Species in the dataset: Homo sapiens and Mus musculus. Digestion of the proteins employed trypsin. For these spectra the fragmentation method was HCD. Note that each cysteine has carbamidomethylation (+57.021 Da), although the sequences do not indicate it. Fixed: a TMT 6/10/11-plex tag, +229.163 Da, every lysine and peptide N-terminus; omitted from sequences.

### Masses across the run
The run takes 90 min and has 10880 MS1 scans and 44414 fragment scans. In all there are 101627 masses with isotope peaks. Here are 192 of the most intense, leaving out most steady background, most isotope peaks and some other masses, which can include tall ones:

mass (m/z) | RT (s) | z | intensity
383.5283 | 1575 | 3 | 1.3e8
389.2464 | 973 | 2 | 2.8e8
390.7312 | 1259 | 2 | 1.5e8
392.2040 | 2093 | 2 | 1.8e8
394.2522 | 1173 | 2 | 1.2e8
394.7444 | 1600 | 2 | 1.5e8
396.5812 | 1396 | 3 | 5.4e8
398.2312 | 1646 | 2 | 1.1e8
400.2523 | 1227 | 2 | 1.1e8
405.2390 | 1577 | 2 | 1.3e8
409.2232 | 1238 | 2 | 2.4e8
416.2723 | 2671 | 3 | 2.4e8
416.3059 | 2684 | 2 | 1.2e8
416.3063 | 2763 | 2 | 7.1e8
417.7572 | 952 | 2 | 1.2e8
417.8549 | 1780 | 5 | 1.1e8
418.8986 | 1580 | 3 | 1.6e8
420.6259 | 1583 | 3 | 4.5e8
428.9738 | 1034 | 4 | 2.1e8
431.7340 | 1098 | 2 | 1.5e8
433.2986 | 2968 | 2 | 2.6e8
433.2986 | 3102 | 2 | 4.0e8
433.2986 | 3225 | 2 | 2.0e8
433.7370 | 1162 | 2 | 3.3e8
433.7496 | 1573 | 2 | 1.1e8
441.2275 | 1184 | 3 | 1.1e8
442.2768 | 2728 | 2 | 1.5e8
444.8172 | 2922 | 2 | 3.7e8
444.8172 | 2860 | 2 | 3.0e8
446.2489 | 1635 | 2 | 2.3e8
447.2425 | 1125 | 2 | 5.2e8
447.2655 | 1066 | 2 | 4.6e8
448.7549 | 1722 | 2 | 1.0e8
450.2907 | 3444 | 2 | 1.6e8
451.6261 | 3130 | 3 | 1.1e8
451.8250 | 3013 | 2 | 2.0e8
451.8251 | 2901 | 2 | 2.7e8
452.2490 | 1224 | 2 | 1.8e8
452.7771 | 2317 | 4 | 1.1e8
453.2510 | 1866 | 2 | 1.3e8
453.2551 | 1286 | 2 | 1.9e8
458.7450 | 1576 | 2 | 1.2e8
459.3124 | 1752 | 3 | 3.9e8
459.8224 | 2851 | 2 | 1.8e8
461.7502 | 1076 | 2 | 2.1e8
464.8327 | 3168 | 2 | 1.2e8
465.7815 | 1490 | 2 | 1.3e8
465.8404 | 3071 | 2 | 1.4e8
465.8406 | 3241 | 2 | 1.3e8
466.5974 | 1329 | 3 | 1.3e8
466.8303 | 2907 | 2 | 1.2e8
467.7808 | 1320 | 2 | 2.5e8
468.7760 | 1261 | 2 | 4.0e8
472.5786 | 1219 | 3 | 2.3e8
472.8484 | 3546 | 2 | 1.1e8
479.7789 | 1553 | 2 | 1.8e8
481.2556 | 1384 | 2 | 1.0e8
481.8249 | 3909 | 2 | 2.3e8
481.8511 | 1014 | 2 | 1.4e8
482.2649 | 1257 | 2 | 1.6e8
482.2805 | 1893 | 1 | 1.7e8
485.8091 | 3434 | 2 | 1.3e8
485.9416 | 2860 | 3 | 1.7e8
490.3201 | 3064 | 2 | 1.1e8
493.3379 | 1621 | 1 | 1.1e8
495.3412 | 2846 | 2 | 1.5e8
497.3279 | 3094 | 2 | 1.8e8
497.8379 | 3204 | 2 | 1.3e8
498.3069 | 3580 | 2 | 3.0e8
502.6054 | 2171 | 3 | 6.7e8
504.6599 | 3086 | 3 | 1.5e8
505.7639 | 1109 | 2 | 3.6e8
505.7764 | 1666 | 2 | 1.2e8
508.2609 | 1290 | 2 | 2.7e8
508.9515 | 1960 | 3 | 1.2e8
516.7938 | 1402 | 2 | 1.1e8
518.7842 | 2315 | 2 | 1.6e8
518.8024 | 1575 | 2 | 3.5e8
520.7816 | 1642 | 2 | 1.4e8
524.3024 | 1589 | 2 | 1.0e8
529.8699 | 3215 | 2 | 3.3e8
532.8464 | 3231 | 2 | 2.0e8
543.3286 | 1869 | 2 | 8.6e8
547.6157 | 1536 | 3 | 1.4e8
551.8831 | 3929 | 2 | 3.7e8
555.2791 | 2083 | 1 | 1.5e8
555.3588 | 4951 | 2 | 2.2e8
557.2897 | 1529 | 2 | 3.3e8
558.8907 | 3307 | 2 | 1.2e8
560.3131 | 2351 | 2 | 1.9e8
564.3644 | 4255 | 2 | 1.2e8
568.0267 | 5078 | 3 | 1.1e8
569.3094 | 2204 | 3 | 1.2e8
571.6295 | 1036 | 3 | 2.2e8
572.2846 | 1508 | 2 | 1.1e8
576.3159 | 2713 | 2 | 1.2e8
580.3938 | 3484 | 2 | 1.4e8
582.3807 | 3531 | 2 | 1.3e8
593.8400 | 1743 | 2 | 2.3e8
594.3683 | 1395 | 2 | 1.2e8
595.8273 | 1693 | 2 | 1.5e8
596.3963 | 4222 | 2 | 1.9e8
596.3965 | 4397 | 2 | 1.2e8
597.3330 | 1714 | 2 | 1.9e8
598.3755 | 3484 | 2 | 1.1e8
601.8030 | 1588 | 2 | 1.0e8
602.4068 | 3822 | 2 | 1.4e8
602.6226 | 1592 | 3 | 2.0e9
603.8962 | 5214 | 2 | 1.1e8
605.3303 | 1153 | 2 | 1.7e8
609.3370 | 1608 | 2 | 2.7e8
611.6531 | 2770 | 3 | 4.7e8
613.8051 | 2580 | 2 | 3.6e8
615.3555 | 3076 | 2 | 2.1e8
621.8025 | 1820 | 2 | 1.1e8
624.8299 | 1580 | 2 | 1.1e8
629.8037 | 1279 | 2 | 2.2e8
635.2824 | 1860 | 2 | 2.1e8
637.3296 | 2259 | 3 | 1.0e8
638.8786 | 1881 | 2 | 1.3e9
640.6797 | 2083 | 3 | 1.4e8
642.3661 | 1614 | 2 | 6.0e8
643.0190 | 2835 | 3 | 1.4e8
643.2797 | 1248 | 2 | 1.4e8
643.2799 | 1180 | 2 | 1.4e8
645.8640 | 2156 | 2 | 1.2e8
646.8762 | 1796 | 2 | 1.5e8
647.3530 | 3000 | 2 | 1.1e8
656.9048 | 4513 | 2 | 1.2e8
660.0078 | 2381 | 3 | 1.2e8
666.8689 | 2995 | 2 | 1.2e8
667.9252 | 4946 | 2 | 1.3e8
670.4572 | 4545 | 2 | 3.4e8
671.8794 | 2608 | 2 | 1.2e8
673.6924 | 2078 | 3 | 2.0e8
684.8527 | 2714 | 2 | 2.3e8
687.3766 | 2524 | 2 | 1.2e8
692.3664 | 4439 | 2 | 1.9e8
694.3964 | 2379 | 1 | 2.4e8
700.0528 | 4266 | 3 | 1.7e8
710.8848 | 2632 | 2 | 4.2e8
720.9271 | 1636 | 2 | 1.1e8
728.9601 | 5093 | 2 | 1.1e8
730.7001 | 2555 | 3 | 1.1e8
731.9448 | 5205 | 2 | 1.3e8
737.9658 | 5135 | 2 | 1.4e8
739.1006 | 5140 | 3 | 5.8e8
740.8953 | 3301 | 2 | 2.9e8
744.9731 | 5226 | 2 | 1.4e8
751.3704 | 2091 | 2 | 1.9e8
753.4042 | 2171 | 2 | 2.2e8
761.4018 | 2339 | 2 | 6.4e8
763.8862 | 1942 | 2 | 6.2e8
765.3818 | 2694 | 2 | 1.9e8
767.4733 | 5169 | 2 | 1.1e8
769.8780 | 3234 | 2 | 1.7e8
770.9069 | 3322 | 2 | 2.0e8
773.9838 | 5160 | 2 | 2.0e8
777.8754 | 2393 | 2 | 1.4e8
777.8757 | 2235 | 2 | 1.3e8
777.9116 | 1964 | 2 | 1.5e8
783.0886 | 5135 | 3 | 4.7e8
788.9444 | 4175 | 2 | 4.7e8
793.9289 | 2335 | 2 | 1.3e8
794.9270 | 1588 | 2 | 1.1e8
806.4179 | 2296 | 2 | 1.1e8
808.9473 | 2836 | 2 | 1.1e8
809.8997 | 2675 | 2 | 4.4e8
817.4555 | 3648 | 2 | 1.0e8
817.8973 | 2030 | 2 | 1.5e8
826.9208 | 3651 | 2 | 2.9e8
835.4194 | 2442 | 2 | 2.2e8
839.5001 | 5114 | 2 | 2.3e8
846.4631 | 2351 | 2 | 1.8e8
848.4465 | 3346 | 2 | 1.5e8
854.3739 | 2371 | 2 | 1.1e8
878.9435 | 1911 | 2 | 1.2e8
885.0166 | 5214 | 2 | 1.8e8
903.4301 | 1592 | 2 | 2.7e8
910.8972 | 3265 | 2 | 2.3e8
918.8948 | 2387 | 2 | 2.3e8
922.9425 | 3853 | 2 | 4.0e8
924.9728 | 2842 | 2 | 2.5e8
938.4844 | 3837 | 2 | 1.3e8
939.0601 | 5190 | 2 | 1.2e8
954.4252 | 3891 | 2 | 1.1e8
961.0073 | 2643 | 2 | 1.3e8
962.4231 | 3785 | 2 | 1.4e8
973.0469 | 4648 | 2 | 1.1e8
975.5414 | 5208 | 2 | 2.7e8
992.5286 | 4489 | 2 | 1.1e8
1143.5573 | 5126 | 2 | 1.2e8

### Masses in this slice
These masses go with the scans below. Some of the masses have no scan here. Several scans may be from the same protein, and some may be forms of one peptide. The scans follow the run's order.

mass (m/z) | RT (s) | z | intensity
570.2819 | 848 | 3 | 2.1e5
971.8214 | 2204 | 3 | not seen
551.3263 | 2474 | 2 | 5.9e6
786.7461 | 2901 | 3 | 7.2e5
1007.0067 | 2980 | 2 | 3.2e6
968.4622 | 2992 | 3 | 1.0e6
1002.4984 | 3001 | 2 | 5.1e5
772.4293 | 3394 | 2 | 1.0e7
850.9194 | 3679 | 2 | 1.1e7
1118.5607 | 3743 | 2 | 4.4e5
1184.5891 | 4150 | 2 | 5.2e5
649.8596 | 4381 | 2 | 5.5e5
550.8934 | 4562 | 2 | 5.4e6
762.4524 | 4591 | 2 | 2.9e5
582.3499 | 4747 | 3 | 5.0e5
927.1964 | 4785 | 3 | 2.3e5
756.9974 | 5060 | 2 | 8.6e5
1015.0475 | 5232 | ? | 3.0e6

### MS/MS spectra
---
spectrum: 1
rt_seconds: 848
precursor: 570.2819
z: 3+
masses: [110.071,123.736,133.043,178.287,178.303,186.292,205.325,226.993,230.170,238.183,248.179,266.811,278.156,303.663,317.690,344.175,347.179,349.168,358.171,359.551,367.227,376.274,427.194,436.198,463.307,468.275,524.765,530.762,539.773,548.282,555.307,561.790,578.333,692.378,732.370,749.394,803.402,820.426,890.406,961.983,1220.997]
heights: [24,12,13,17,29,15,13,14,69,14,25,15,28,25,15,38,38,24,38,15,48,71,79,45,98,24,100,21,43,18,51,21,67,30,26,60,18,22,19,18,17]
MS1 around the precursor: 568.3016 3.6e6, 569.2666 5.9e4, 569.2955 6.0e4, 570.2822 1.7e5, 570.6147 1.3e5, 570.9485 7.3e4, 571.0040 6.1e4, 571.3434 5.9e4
Assignment: HTSCSSAGNDSK
ID confidence: almost certain
From: Stromal interaction molecule 2 (Stim2, P83093)
Explained peaks:
- 376.274: y1
- 463.307: y2
- 578.333: y3
- 692.378: y4
- 749.394: y5
- 820.426: y6
- 367.227: b1
- 468.275: b2
- 555.307: b3
- 278.156: b3++
- 358.171: b4++
- 732.370: y5-NH3
- 803.402: y6-NH3
- 349.168: b4-H2O++
- 436.198: b6-H2O++
- 110.071: immonium H
- 133.043: immonium C(cam)
- 230.170: cleaved tag

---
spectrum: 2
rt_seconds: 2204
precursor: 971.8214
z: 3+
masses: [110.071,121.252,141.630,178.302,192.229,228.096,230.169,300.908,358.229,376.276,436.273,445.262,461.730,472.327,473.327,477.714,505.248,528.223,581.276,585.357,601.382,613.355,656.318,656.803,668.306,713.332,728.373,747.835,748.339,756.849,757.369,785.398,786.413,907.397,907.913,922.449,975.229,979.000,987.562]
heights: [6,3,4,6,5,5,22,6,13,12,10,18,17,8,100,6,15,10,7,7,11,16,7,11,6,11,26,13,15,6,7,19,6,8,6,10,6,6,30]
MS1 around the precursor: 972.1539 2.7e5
Assignment: QSPAN[+0.9840]GHSSTNNSVSDLPSTTQPK
ID confidence: almost certain
From: Peripheral plasma membrane protein CASK (Cask, O70589)
Explained peaks:
- 376.276: y1
- 473.327: y2
- 601.382: y3
- 987.562: y7
- 358.229: b1
- 445.262: b2
- 613.355: b4
- 728.373: b5
- 785.398: b6
- 922.449: b7
- 461.730: b7++
- 505.248: b8++
- 656.318: b11++
- 713.332: b12++
- 756.849: b13++
- 907.397: b16++
- 747.835: b13-H2O++
- 748.339: b13-NH3++
- 585.357: a4
- 110.071: immonium H
- 230.169: cleaved tag

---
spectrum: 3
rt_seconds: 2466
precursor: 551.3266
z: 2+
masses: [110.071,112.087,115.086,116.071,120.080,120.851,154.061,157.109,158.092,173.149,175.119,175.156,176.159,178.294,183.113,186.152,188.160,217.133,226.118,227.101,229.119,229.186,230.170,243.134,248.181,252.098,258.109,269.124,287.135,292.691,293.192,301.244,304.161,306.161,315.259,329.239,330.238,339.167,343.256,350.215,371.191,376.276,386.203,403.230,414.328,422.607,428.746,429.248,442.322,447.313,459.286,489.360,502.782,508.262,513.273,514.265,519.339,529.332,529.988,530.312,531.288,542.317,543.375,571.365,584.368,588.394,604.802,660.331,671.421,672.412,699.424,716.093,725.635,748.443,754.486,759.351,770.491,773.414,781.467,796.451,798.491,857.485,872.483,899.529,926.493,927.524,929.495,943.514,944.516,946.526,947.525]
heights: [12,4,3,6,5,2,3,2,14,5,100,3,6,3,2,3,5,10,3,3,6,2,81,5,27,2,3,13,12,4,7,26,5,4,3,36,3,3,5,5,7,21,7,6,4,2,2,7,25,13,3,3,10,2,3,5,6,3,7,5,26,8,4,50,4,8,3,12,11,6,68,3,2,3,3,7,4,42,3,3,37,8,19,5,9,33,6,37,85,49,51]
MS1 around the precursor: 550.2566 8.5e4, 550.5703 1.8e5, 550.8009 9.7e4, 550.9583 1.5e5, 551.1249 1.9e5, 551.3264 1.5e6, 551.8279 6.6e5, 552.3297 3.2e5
Assignment: VLEQVER
ID confidence: almost certain
From: Tyrosine-protein kinase Yes (Yes1, Q04736) (or a close relative)
Explained peaks:
- 175.119: y1
- 304.161: y2
- 403.230: y3
- 531.288: y4
- 660.331: y5
- 773.414: y6
- 329.239: b1
- 442.322: b2
- 571.365: b3
- 699.424: b4
- 798.491: b5
- 157.109: y1-H2O
- 158.092: y1-NH3
- 287.135: y2-NH3
- 386.203: y3-NH3
- 513.273: y4-H2O
- 514.265: y4-NH3
- 781.467: b5-NH3
- 301.244: a1
- 414.328: a2
- 543.375: a3
- 542.317: precursor-H2O++
- 229.119: internal VE
- 243.134: internal LE
- 258.109: internal EQ
- 371.191: internal LEQ
- 112.087: immonium R-NH3
- 230.170: cleaved tag

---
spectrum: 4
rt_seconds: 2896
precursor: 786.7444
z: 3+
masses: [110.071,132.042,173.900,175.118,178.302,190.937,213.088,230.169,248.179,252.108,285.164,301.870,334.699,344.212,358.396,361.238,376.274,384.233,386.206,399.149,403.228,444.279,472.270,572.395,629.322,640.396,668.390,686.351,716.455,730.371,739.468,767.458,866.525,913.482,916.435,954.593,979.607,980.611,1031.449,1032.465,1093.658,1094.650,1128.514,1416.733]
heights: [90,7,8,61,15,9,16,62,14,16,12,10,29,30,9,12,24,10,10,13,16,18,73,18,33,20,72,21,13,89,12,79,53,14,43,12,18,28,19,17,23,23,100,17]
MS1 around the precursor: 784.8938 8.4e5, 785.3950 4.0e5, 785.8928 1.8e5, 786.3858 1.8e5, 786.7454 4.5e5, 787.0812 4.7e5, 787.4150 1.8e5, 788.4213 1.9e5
Assignment: NQPVVVLNHPDADTPEVER
ID confidence: almost certain
From: Zinc finger protein 518A (Znf518a, B2RRF6)
Explained peaks:
- 175.118: y1
- 403.228: y3
- 629.322: y5
- 730.371: y6
- 916.435: y8
- 1128.514: y10
- 344.212: b1
- 472.270: b2
- 668.390: b4
- 767.458: b5
- 866.525: b6
- 979.607: b7
- 1093.658: b8
- 444.279: a2
- 640.396: a4
- 739.468: a5
- 213.088: internal PD
- 252.108: internal NH
- 399.149: internal PDAD
- 110.071: immonium H
- 230.169: cleaved tag

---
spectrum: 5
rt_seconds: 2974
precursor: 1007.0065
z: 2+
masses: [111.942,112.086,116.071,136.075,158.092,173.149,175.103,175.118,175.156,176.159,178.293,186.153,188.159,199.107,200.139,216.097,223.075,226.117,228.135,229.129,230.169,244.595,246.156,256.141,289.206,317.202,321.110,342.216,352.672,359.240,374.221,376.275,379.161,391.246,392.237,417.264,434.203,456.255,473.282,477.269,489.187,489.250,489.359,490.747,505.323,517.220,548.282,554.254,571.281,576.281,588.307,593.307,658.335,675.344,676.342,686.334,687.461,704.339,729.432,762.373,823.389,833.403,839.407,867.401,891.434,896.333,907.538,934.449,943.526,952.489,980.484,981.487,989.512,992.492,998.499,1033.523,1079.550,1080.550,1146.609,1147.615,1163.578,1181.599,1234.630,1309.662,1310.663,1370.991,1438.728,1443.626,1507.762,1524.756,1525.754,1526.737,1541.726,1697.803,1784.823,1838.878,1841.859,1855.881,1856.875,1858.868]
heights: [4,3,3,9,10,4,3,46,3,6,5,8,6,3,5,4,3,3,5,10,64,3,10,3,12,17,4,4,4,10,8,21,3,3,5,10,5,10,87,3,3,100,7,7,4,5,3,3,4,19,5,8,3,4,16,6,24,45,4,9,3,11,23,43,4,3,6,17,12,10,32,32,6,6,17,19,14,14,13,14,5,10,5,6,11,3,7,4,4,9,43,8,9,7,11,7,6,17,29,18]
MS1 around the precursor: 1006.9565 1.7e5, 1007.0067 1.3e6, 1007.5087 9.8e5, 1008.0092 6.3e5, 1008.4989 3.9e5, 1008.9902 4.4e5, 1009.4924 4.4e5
Assignment: SGDSQYIVTASSDNLAR
ID confidence: almost certain
From: Target of rapamycin complex subunit LST8 (Mlst8, Q9DCJ1)
Explained peaks:
- 175.118: y1
- 246.156: y2
- 359.240: y3
- 473.282: y4
- 588.307: y5
- 675.344: y6
- 762.373: y7
- 833.403: y8
- 934.449: y9
- 1033.523: y10
- 1146.609: y11
- 1309.662: y12
- 1524.756: y14
- 317.202: b1
- 374.221: b2
- 489.250: b3
- 576.281: b4
- 704.339: b5
- 867.401: b6
- 980.484: b7
- 1079.550: b8
- 1838.878: b16
- 158.092: y1-NH3
- 229.129: y2-NH3
- 342.216: y3-NH3
- 456.255: y4-NH3
- 571.281: y5-NH3
- 686.334: b5-H2O
- 1163.578: b9-NH3
- 289.206: a1
- 548.282: a4
- 676.342: a5
- 839.407: a6
- 952.489: a7
- 998.499: precursor-NH3++
- 200.139: internal NL-CO
- 216.097: internal SQ
- 228.135: internal NL
- 379.161: internal SQY
- 477.269: internal YIVT
- 112.086: immonium R-NH3
- 136.075: immonium Y
- 230.169: cleaved tag
- 981.487: b7 iso1
- 1080.550: b8 iso1
- 1147.615: y11 iso1

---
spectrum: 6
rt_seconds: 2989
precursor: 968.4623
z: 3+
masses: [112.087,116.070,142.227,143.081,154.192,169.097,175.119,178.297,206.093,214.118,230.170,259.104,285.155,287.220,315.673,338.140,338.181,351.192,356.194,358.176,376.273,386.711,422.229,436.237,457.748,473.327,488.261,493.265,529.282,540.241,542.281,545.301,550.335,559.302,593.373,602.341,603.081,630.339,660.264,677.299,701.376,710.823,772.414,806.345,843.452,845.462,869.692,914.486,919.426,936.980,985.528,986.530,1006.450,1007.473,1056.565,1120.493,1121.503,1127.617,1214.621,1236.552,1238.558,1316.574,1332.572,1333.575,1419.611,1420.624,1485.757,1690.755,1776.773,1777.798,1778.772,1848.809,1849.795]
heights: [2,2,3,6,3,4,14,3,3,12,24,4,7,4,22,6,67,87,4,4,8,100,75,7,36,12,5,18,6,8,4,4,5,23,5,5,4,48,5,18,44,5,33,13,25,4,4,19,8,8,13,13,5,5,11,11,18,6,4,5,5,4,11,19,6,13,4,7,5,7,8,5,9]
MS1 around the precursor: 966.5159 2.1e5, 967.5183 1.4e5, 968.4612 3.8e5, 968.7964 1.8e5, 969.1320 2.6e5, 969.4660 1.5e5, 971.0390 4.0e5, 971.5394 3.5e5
Assignment: GGGSAAAAAAAAASGGGVSPDNSIEHSDYR
ID confidence: almost certain
From: Pre-B-cell leukemia transcription factor 2 (Pbx2, O35984)
Explained peaks:
- 175.119: y1
- 338.181: y2
- 540.241: y4
- 677.299: y5
- 806.345: y6
- 919.426: y7
- 1006.450: y8
- 1120.493: y9
- 1332.572: y11
- 1419.611: y12
- 1776.773: y17
- 488.261: b4
- 559.302: b5
- 630.339: b6
- 701.376: b7
- 772.414: b8
- 843.452: b9
- 914.486: b10
- 985.528: b11
- 1056.565: b12
- 1214.621: b14
- 602.341: a6
- 214.118: internal AAA
- 259.104: internal SGGG
- 285.155: internal AAAA
- 112.087: immonium R-NH3
- 230.170: cleaved tag
- 986.530: b11 iso1

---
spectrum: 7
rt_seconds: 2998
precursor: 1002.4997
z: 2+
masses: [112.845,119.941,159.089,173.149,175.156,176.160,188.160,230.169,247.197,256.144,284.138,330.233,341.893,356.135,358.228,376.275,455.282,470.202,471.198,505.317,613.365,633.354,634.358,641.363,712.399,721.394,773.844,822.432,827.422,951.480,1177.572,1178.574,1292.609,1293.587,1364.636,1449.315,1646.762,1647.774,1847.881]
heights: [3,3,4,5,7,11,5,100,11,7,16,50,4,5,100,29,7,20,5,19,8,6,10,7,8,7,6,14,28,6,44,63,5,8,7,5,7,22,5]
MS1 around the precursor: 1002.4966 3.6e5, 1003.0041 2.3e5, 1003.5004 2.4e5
Assignment: QPWADPEETSEEK
ID confidence: almost certain
From: Vesicular glutamate transporter 2 (Slc17a6, Q8BLE7)
Explained peaks:
- 376.275: y1
- 505.317: y2
- 634.358: y3
- 721.394: y4
- 822.432: y5
- 951.480: y6
- 1177.572: y8
- 1292.609: y9
- 1646.762: y12
- 358.228: b1
- 455.282: b2
- 641.363: b3
- 712.399: b4
- 827.422: b5
- 330.233: a1
- 613.365: a3
- 256.144: internal PW-CO
- 284.138: internal PW
- 470.202: internal PWAD
- 159.089: immonium W
- 230.169: cleaved tag
- 1178.574: y8 iso1

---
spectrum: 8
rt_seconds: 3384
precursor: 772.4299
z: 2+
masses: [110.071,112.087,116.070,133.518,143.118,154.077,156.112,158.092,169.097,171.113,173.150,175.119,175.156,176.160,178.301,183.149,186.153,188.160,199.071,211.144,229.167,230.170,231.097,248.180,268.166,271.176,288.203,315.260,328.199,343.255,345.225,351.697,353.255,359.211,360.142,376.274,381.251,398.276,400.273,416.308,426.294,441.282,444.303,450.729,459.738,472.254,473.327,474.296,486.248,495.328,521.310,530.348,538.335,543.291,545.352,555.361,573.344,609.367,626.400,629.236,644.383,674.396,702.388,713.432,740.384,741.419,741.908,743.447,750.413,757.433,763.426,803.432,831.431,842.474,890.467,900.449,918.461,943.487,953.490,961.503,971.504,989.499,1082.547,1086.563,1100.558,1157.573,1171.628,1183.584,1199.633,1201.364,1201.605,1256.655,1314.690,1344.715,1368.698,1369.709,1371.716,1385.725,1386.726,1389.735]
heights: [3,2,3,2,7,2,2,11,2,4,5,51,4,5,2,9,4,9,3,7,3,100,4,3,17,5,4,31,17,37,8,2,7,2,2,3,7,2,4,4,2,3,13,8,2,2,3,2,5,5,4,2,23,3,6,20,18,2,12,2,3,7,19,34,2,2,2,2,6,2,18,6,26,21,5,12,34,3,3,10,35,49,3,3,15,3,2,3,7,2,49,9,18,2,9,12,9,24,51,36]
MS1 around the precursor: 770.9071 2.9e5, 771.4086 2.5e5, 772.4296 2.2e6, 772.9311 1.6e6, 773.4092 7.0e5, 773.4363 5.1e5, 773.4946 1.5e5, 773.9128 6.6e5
Assignment: LTEEESAPIGIR
ID confidence: almost certain
From: Immunoglobulin superfamily member 3 (Igsf3, Q6ZQA6)
Explained peaks:
- 175.119: y1
- 288.203: y2
- 345.225: y3
- 555.361: y5
- 626.400: y6
- 713.432: y7
- 842.474: y8
- 1100.558: y10
- 1201.605: y11
- 343.255: b1
- 444.303: b2
- 573.344: b3
- 702.388: b4
- 831.431: b5
- 918.461: b6
- 989.499: b7
- 1199.633: b9
- 1256.655: b10
- 158.092: y1-NH3
- 271.176: y2-NH3
- 328.199: y3-NH3
- 441.282: y4-NH3
- 538.335: y5-NH3
- 609.367: y6-NH3
- 1082.547: y10-H2O
- 426.294: b2-H2O
- 900.449: b6-H2O
- 315.260: a1
- 416.308: a2
- 545.352: a3
- 674.396: a4
- 803.432: a5
- 890.467: a6
- 961.503: a7
- 763.426: precursor-H2O++
- 143.118: internal IG-CO
- 169.097: internal AP
- 171.113: internal IG
- 183.149: internal PI-CO
- 211.144: internal PI
- 231.097: internal TE
- 268.166: internal PIG
- 360.142: internal TEE
- 381.251: internal PIGI
- 112.087: immonium R-NH3
- 230.170: cleaved tag
Likely interfering peptide: ATLEVMEAPAER (2+), giving y4 472.254, y5 543.291, b4 644.383, b5 743.447, b9 1171.628

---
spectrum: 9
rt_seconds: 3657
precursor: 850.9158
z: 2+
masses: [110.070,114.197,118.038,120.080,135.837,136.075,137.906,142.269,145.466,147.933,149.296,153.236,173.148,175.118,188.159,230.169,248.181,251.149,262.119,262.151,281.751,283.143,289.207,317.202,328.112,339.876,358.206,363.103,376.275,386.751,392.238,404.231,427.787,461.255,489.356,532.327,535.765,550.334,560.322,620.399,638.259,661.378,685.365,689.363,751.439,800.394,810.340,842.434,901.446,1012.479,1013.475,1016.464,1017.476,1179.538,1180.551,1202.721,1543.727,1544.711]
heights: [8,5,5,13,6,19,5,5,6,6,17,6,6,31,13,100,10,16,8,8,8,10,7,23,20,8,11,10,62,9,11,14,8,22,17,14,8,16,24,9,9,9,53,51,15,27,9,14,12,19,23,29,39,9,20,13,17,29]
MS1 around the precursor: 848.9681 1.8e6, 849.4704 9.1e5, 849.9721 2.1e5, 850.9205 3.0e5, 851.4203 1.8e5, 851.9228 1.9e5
Assignment: SSGVEPDDYFLSR
ID confidence: almost certain
From: Nuclease EXOG, mitochondrial (Exog, Q8C163)
Explained peaks:
- 175.118: y1
- 262.151: y2
- 685.365: y5
- 800.394: y6
- 1012.479: y8
- 317.202: b1
- 404.231: b2
- 461.255: b3
- 560.322: b4
- 689.363: b5
- 901.446: b7
- 1016.464: b8
- 1179.538: b9
- 358.206: y3-NH3
- 289.207: a1
- 532.327: a4
- 328.112: internal PDD
- 120.080: immonium F
- 136.075: immonium Y
- 230.169: cleaved tag
- 1013.475: y8 iso1

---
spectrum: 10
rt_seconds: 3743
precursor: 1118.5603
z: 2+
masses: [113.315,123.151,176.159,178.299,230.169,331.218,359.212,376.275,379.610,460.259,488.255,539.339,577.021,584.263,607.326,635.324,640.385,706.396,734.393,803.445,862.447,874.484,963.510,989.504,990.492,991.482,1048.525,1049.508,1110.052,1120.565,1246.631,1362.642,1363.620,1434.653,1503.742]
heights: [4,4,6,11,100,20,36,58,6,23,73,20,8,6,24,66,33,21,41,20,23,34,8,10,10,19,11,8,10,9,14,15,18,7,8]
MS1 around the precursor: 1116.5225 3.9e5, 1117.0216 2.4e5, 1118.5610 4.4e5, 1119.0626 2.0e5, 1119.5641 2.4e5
Assignment: EEFVQEGAQDAYTYK
ID confidence: almost certain
From: Vesicular glutamate transporter 2 (Slc17a6, Q8BLE7)
Explained peaks:
- 376.275: y1
- 539.339: y2
- 640.385: y3
- 803.445: y4
- 874.484: y5
- 989.504: y6
- 359.212: b1
- 488.255: b2
- 635.324: b3
- 734.393: b4
- 862.447: b5
- 991.482: b6
- 1048.525: b7
- 1362.642: b10
- 331.218: a1
- 460.259: a2
- 607.326: a3
- 706.396: a4
- 1110.052: precursor-NH3++
- 230.169: cleaved tag

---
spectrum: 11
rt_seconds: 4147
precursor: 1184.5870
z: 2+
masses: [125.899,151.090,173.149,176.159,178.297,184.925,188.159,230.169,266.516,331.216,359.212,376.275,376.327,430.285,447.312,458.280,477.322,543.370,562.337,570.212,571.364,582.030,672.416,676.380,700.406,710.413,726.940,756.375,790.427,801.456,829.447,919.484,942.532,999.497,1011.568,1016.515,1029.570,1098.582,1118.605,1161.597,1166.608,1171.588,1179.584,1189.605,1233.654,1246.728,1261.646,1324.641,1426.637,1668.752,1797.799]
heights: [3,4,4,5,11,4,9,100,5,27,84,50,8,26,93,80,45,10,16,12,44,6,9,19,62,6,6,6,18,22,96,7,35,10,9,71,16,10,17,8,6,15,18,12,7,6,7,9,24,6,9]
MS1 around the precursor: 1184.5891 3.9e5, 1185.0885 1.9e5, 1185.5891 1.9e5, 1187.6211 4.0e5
Assignment: EVLEEISCYPENNDAK
ID confidence: almost certain
From: Peripheral plasma membrane protein CASK (Cask, O70589)
Explained peaks:
- 376.275: y1
- 447.312: y2
- 562.337: y3
- 676.380: y4
- 790.427: y5
- 1016.515: y7
- 1179.584: y8
- 1426.637: y10
- 1668.752: y12
- 1797.799: y13
- 359.212: b1
- 458.280: b2
- 571.364: b3
- 700.406: b4
- 829.447: b5
- 942.532: b6
- 1029.570: b7
- 1189.605: b8
- 999.497: y7-NH3
- 1171.588: b8-H2O
- 331.216: a1
- 430.285: a2
- 543.370: a3
- 801.456: a5
- 1161.597: a8
- 570.212: internal PENND
- 230.169: cleaved tag

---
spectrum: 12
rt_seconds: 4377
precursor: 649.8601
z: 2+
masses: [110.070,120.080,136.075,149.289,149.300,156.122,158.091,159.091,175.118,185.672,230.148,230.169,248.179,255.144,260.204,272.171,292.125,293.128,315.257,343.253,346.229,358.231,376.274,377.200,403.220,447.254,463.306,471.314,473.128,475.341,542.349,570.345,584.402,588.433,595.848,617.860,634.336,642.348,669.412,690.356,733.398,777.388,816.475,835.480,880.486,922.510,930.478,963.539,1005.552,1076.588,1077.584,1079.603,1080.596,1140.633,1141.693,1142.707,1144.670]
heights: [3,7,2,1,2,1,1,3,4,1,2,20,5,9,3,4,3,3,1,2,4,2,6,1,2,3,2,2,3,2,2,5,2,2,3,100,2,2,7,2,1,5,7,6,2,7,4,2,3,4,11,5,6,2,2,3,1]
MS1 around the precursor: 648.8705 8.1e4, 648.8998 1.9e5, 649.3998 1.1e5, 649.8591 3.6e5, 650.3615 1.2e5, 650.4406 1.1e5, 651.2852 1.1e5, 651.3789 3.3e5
Assignment: M[+15.9949]SGLVFFPR
ID confidence: highly likely
From: Nuclease EXOG, mitochondrial (Exog, Q8C163)
Explained peaks:
- 175.118: y1
- 272.171: y2
- 835.480: y7
- 922.510: y8
- 377.200: b1
- 634.336: b4
- 733.398: b5
- 880.486: b6
- 158.091: y1-NH3
- 255.144: y2-NH3
- 570.345: b4-CH4SO
- 669.412: b5-CH4SO
- 816.475: b6-CH4SO
- 963.539: b7-CH4SO
- 617.860: precursor-CH4SO++
- 120.080: immonium F
- 230.169: cleaved tag

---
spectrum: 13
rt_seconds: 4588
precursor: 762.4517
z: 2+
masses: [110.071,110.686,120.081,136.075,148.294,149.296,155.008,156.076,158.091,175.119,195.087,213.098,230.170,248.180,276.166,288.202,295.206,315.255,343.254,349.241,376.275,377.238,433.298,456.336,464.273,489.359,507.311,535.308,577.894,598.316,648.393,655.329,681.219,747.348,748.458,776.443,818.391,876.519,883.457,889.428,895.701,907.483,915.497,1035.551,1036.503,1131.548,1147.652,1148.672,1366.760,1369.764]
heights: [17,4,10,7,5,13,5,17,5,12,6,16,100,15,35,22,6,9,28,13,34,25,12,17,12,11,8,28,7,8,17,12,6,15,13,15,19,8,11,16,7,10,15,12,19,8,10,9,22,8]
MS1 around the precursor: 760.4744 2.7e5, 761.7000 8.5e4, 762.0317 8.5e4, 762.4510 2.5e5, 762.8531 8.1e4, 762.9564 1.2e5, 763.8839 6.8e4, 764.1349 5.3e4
Assignment: FSAIQMQLK
ID confidence: almost certain
From: Pre-B-cell leukemia transcription factor 2 (Pbx2, O35984) (or a close relative)
Explained peaks:
- 376.275: y1
- 489.359: y2
- 748.458: y4
- 876.519: y5
- 1147.652: y8
- 377.238: b1
- 464.273: b2
- 535.308: b3
- 648.393: b4
- 776.443: b5
- 907.483: b6
- 1035.551: b7
- 349.241: a1
- 507.311: a3
- 120.081: immonium F
- 230.170: cleaved tag

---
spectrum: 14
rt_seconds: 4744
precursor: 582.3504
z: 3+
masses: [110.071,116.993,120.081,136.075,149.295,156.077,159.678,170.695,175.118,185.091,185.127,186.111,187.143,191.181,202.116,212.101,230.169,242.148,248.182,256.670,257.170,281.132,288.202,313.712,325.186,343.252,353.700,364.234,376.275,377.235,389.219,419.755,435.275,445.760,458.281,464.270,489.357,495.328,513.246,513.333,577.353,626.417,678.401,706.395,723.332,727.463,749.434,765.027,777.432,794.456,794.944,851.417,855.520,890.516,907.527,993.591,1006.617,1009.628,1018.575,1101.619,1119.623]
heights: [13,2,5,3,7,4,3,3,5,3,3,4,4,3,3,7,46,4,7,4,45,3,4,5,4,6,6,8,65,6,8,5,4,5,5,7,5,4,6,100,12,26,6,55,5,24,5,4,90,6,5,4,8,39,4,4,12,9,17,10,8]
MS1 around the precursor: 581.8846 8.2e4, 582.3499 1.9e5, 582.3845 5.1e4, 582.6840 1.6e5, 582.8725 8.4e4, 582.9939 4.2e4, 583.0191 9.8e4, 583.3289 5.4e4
Assignment: FSLEALQTIHK
ID confidence: almost certain
From: Stromal interaction molecule 2 (Stim2, P83093)
Explained peaks:
- 376.275: y1
- 513.333: y2
- 257.170: y2++
- 626.417: y3
- 313.712: y3++
- 727.463: y4
- 364.234: y4++
- 855.520: y5
- 377.235: b1
- 464.270: b2
- 577.353: b3
- 706.395: b4
- 777.432: b5
- 890.516: b6
- 1018.575: b7
- 1119.623: b8
- 419.755: y5-NH3++
- 1101.619: b8-H2O
- 678.401: a4
- 749.434: a5
- 185.127: internal AL
- 242.148: internal LQ
- 110.071: immonium H
- 120.081: immonium F
- 230.169: cleaved tag

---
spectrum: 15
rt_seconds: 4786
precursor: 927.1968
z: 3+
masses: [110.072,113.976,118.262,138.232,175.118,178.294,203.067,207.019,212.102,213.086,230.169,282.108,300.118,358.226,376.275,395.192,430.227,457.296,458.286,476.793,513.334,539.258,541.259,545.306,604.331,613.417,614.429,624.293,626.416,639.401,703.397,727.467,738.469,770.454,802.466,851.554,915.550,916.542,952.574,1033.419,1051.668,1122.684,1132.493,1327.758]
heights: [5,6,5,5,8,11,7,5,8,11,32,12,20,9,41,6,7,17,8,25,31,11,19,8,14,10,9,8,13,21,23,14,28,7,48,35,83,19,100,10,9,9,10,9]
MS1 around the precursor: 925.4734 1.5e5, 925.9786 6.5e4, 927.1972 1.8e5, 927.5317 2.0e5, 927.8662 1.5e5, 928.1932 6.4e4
Assignment: M[+15.9949]NLVVIPDSLQTTAVPQTLHK
ID confidence: almost certain
From: Immunoglobulin superfamily member 3 (Igsf3, Q6ZQA6)
Explained peaks:
- 376.275: y1
- 513.334: y2
- 626.416: y3
- 727.467: y4
- 952.574: y6
- 476.793: y6++
- 1122.684: y8
- 604.331: b3
- 703.397: b4
- 802.466: b5
- 915.550: b6
- 1327.758: b10
- 639.401: b4-CH4SO
- 738.469: b5-CH4SO
- 851.554: b6-CH4SO
- 203.067: internal DS
- 213.086: internal PD
- 282.108: internal PDS-H2O
- 300.118: internal PDS
- 430.227: internal SLQT
- 541.259: internal PDSLQ
- 110.072: immonium H
- 230.169: cleaved tag

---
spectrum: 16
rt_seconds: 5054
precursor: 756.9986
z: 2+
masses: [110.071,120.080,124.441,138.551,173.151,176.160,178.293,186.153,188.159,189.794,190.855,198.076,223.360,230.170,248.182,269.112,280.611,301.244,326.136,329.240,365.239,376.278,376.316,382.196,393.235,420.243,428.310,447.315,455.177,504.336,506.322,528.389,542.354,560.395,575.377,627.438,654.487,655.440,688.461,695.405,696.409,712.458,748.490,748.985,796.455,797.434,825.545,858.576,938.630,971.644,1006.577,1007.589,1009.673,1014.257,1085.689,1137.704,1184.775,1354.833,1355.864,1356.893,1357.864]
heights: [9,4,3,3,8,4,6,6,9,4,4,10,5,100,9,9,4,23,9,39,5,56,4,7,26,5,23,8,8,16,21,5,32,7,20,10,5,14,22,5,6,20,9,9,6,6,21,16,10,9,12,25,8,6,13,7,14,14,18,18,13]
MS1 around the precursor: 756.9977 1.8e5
Assignment: VVNLGILAQK
ID confidence: almost certain
From: WD repeat domain 36 (Wdr36, Q3TAQ9)
Explained peaks:
- 376.278: y1
- 504.336: y2
- 575.377: y3
- 688.461: y4
- 858.576: y6
- 971.644: y7
- 1085.689: y8
- 1184.775: y9
- 329.240: b1
- 428.310: b2
- 542.354: b3
- 655.440: b4
- 712.458: b5
- 825.545: b6
- 938.630: b7
- 1009.673: b8
- 1137.704: b9
- 301.244: a1
- 627.438: a4
- 748.490: precursor-NH3++
- 230.170: cleaved tag
- 748.985: precursor-NH3++ iso1

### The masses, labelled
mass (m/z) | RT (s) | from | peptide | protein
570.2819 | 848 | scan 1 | HTSCSSAGNDSK | Stim2
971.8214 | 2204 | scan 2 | QSPAN[+0.9840]GHSSTNNSVSDLPSTTQPK | Cask
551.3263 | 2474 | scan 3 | VLEQVER | Yes1 (or a close relative)
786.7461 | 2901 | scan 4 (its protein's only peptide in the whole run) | NQPVVVLNHPDADTPEVER | Znf518a (rests on one peptide)
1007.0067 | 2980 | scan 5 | SGDSQYIVTASSDNLAR | Mlst8
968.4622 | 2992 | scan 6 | GGGSAAAAAAAAASGGGVSPDNSIEHSDYR | Pbx2
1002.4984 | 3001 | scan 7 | QPWADPEETSEEK | Slc17a6
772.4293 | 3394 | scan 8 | LTEEESAPIGIR | Igsf3
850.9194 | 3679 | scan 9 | SSGVEPDDYFLSR | Exog
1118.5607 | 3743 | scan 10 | EEFVQEGAQDAYTYK | Slc17a6
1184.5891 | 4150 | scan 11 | EVLEEISCYPENNDAK | Cask
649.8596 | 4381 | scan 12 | M[+15.9949]SGLVFFPR | Exog
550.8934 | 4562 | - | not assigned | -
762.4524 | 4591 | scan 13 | FSAIQMQLK | Pbx2 (or a close relative)
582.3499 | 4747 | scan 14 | FSLEALQTIHK | Stim2
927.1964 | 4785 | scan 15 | M[+15.9949]NLVVIPDSLQTTAVPQTLHK | Igsf3
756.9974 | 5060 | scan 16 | VVNLGILAQK | Wdr36
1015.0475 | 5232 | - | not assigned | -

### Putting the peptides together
- Scans 1 and 14: 2 peptides of Stromal interaction molecule 2 (Stim2, P83093). These scans cover residues 67-77 and 695-706 of its 746 residues.
- Scans 2 and 11: 2 peptides of Peripheral plasma membrane protein CASK (Cask, O70589). These scans cover residues 411-426 and 588-611 of its 926 residues.
- Scans 6 and 13: 2 peptides of Pre-B-cell leukemia transcription factor 2 (Pbx2, O35984). These scans cover residues 133-162 and 219-227 of its 430 residues. 1 of the peptides could also come from a close relative.
- Scans 7 and 10: 2 peptides of Vesicular glutamate transporter 2 (Slc17a6, Q8BLE7). These scans cover residues 503-515 and 562-576 of its 582 residues.
- Scans 8 and 15: 2 peptides of Immunoglobulin superfamily member 3 (Igsf3, Q6ZQA6). These scans cover residues 137-157 and 1096-1107 of its 1194 residues.
- Scans 9 and 12: 2 peptides of Nuclease EXOG, mitochondrial (Exog, Q8C163). These scans cover residues 275-283 and 334-346 of its 368 residues.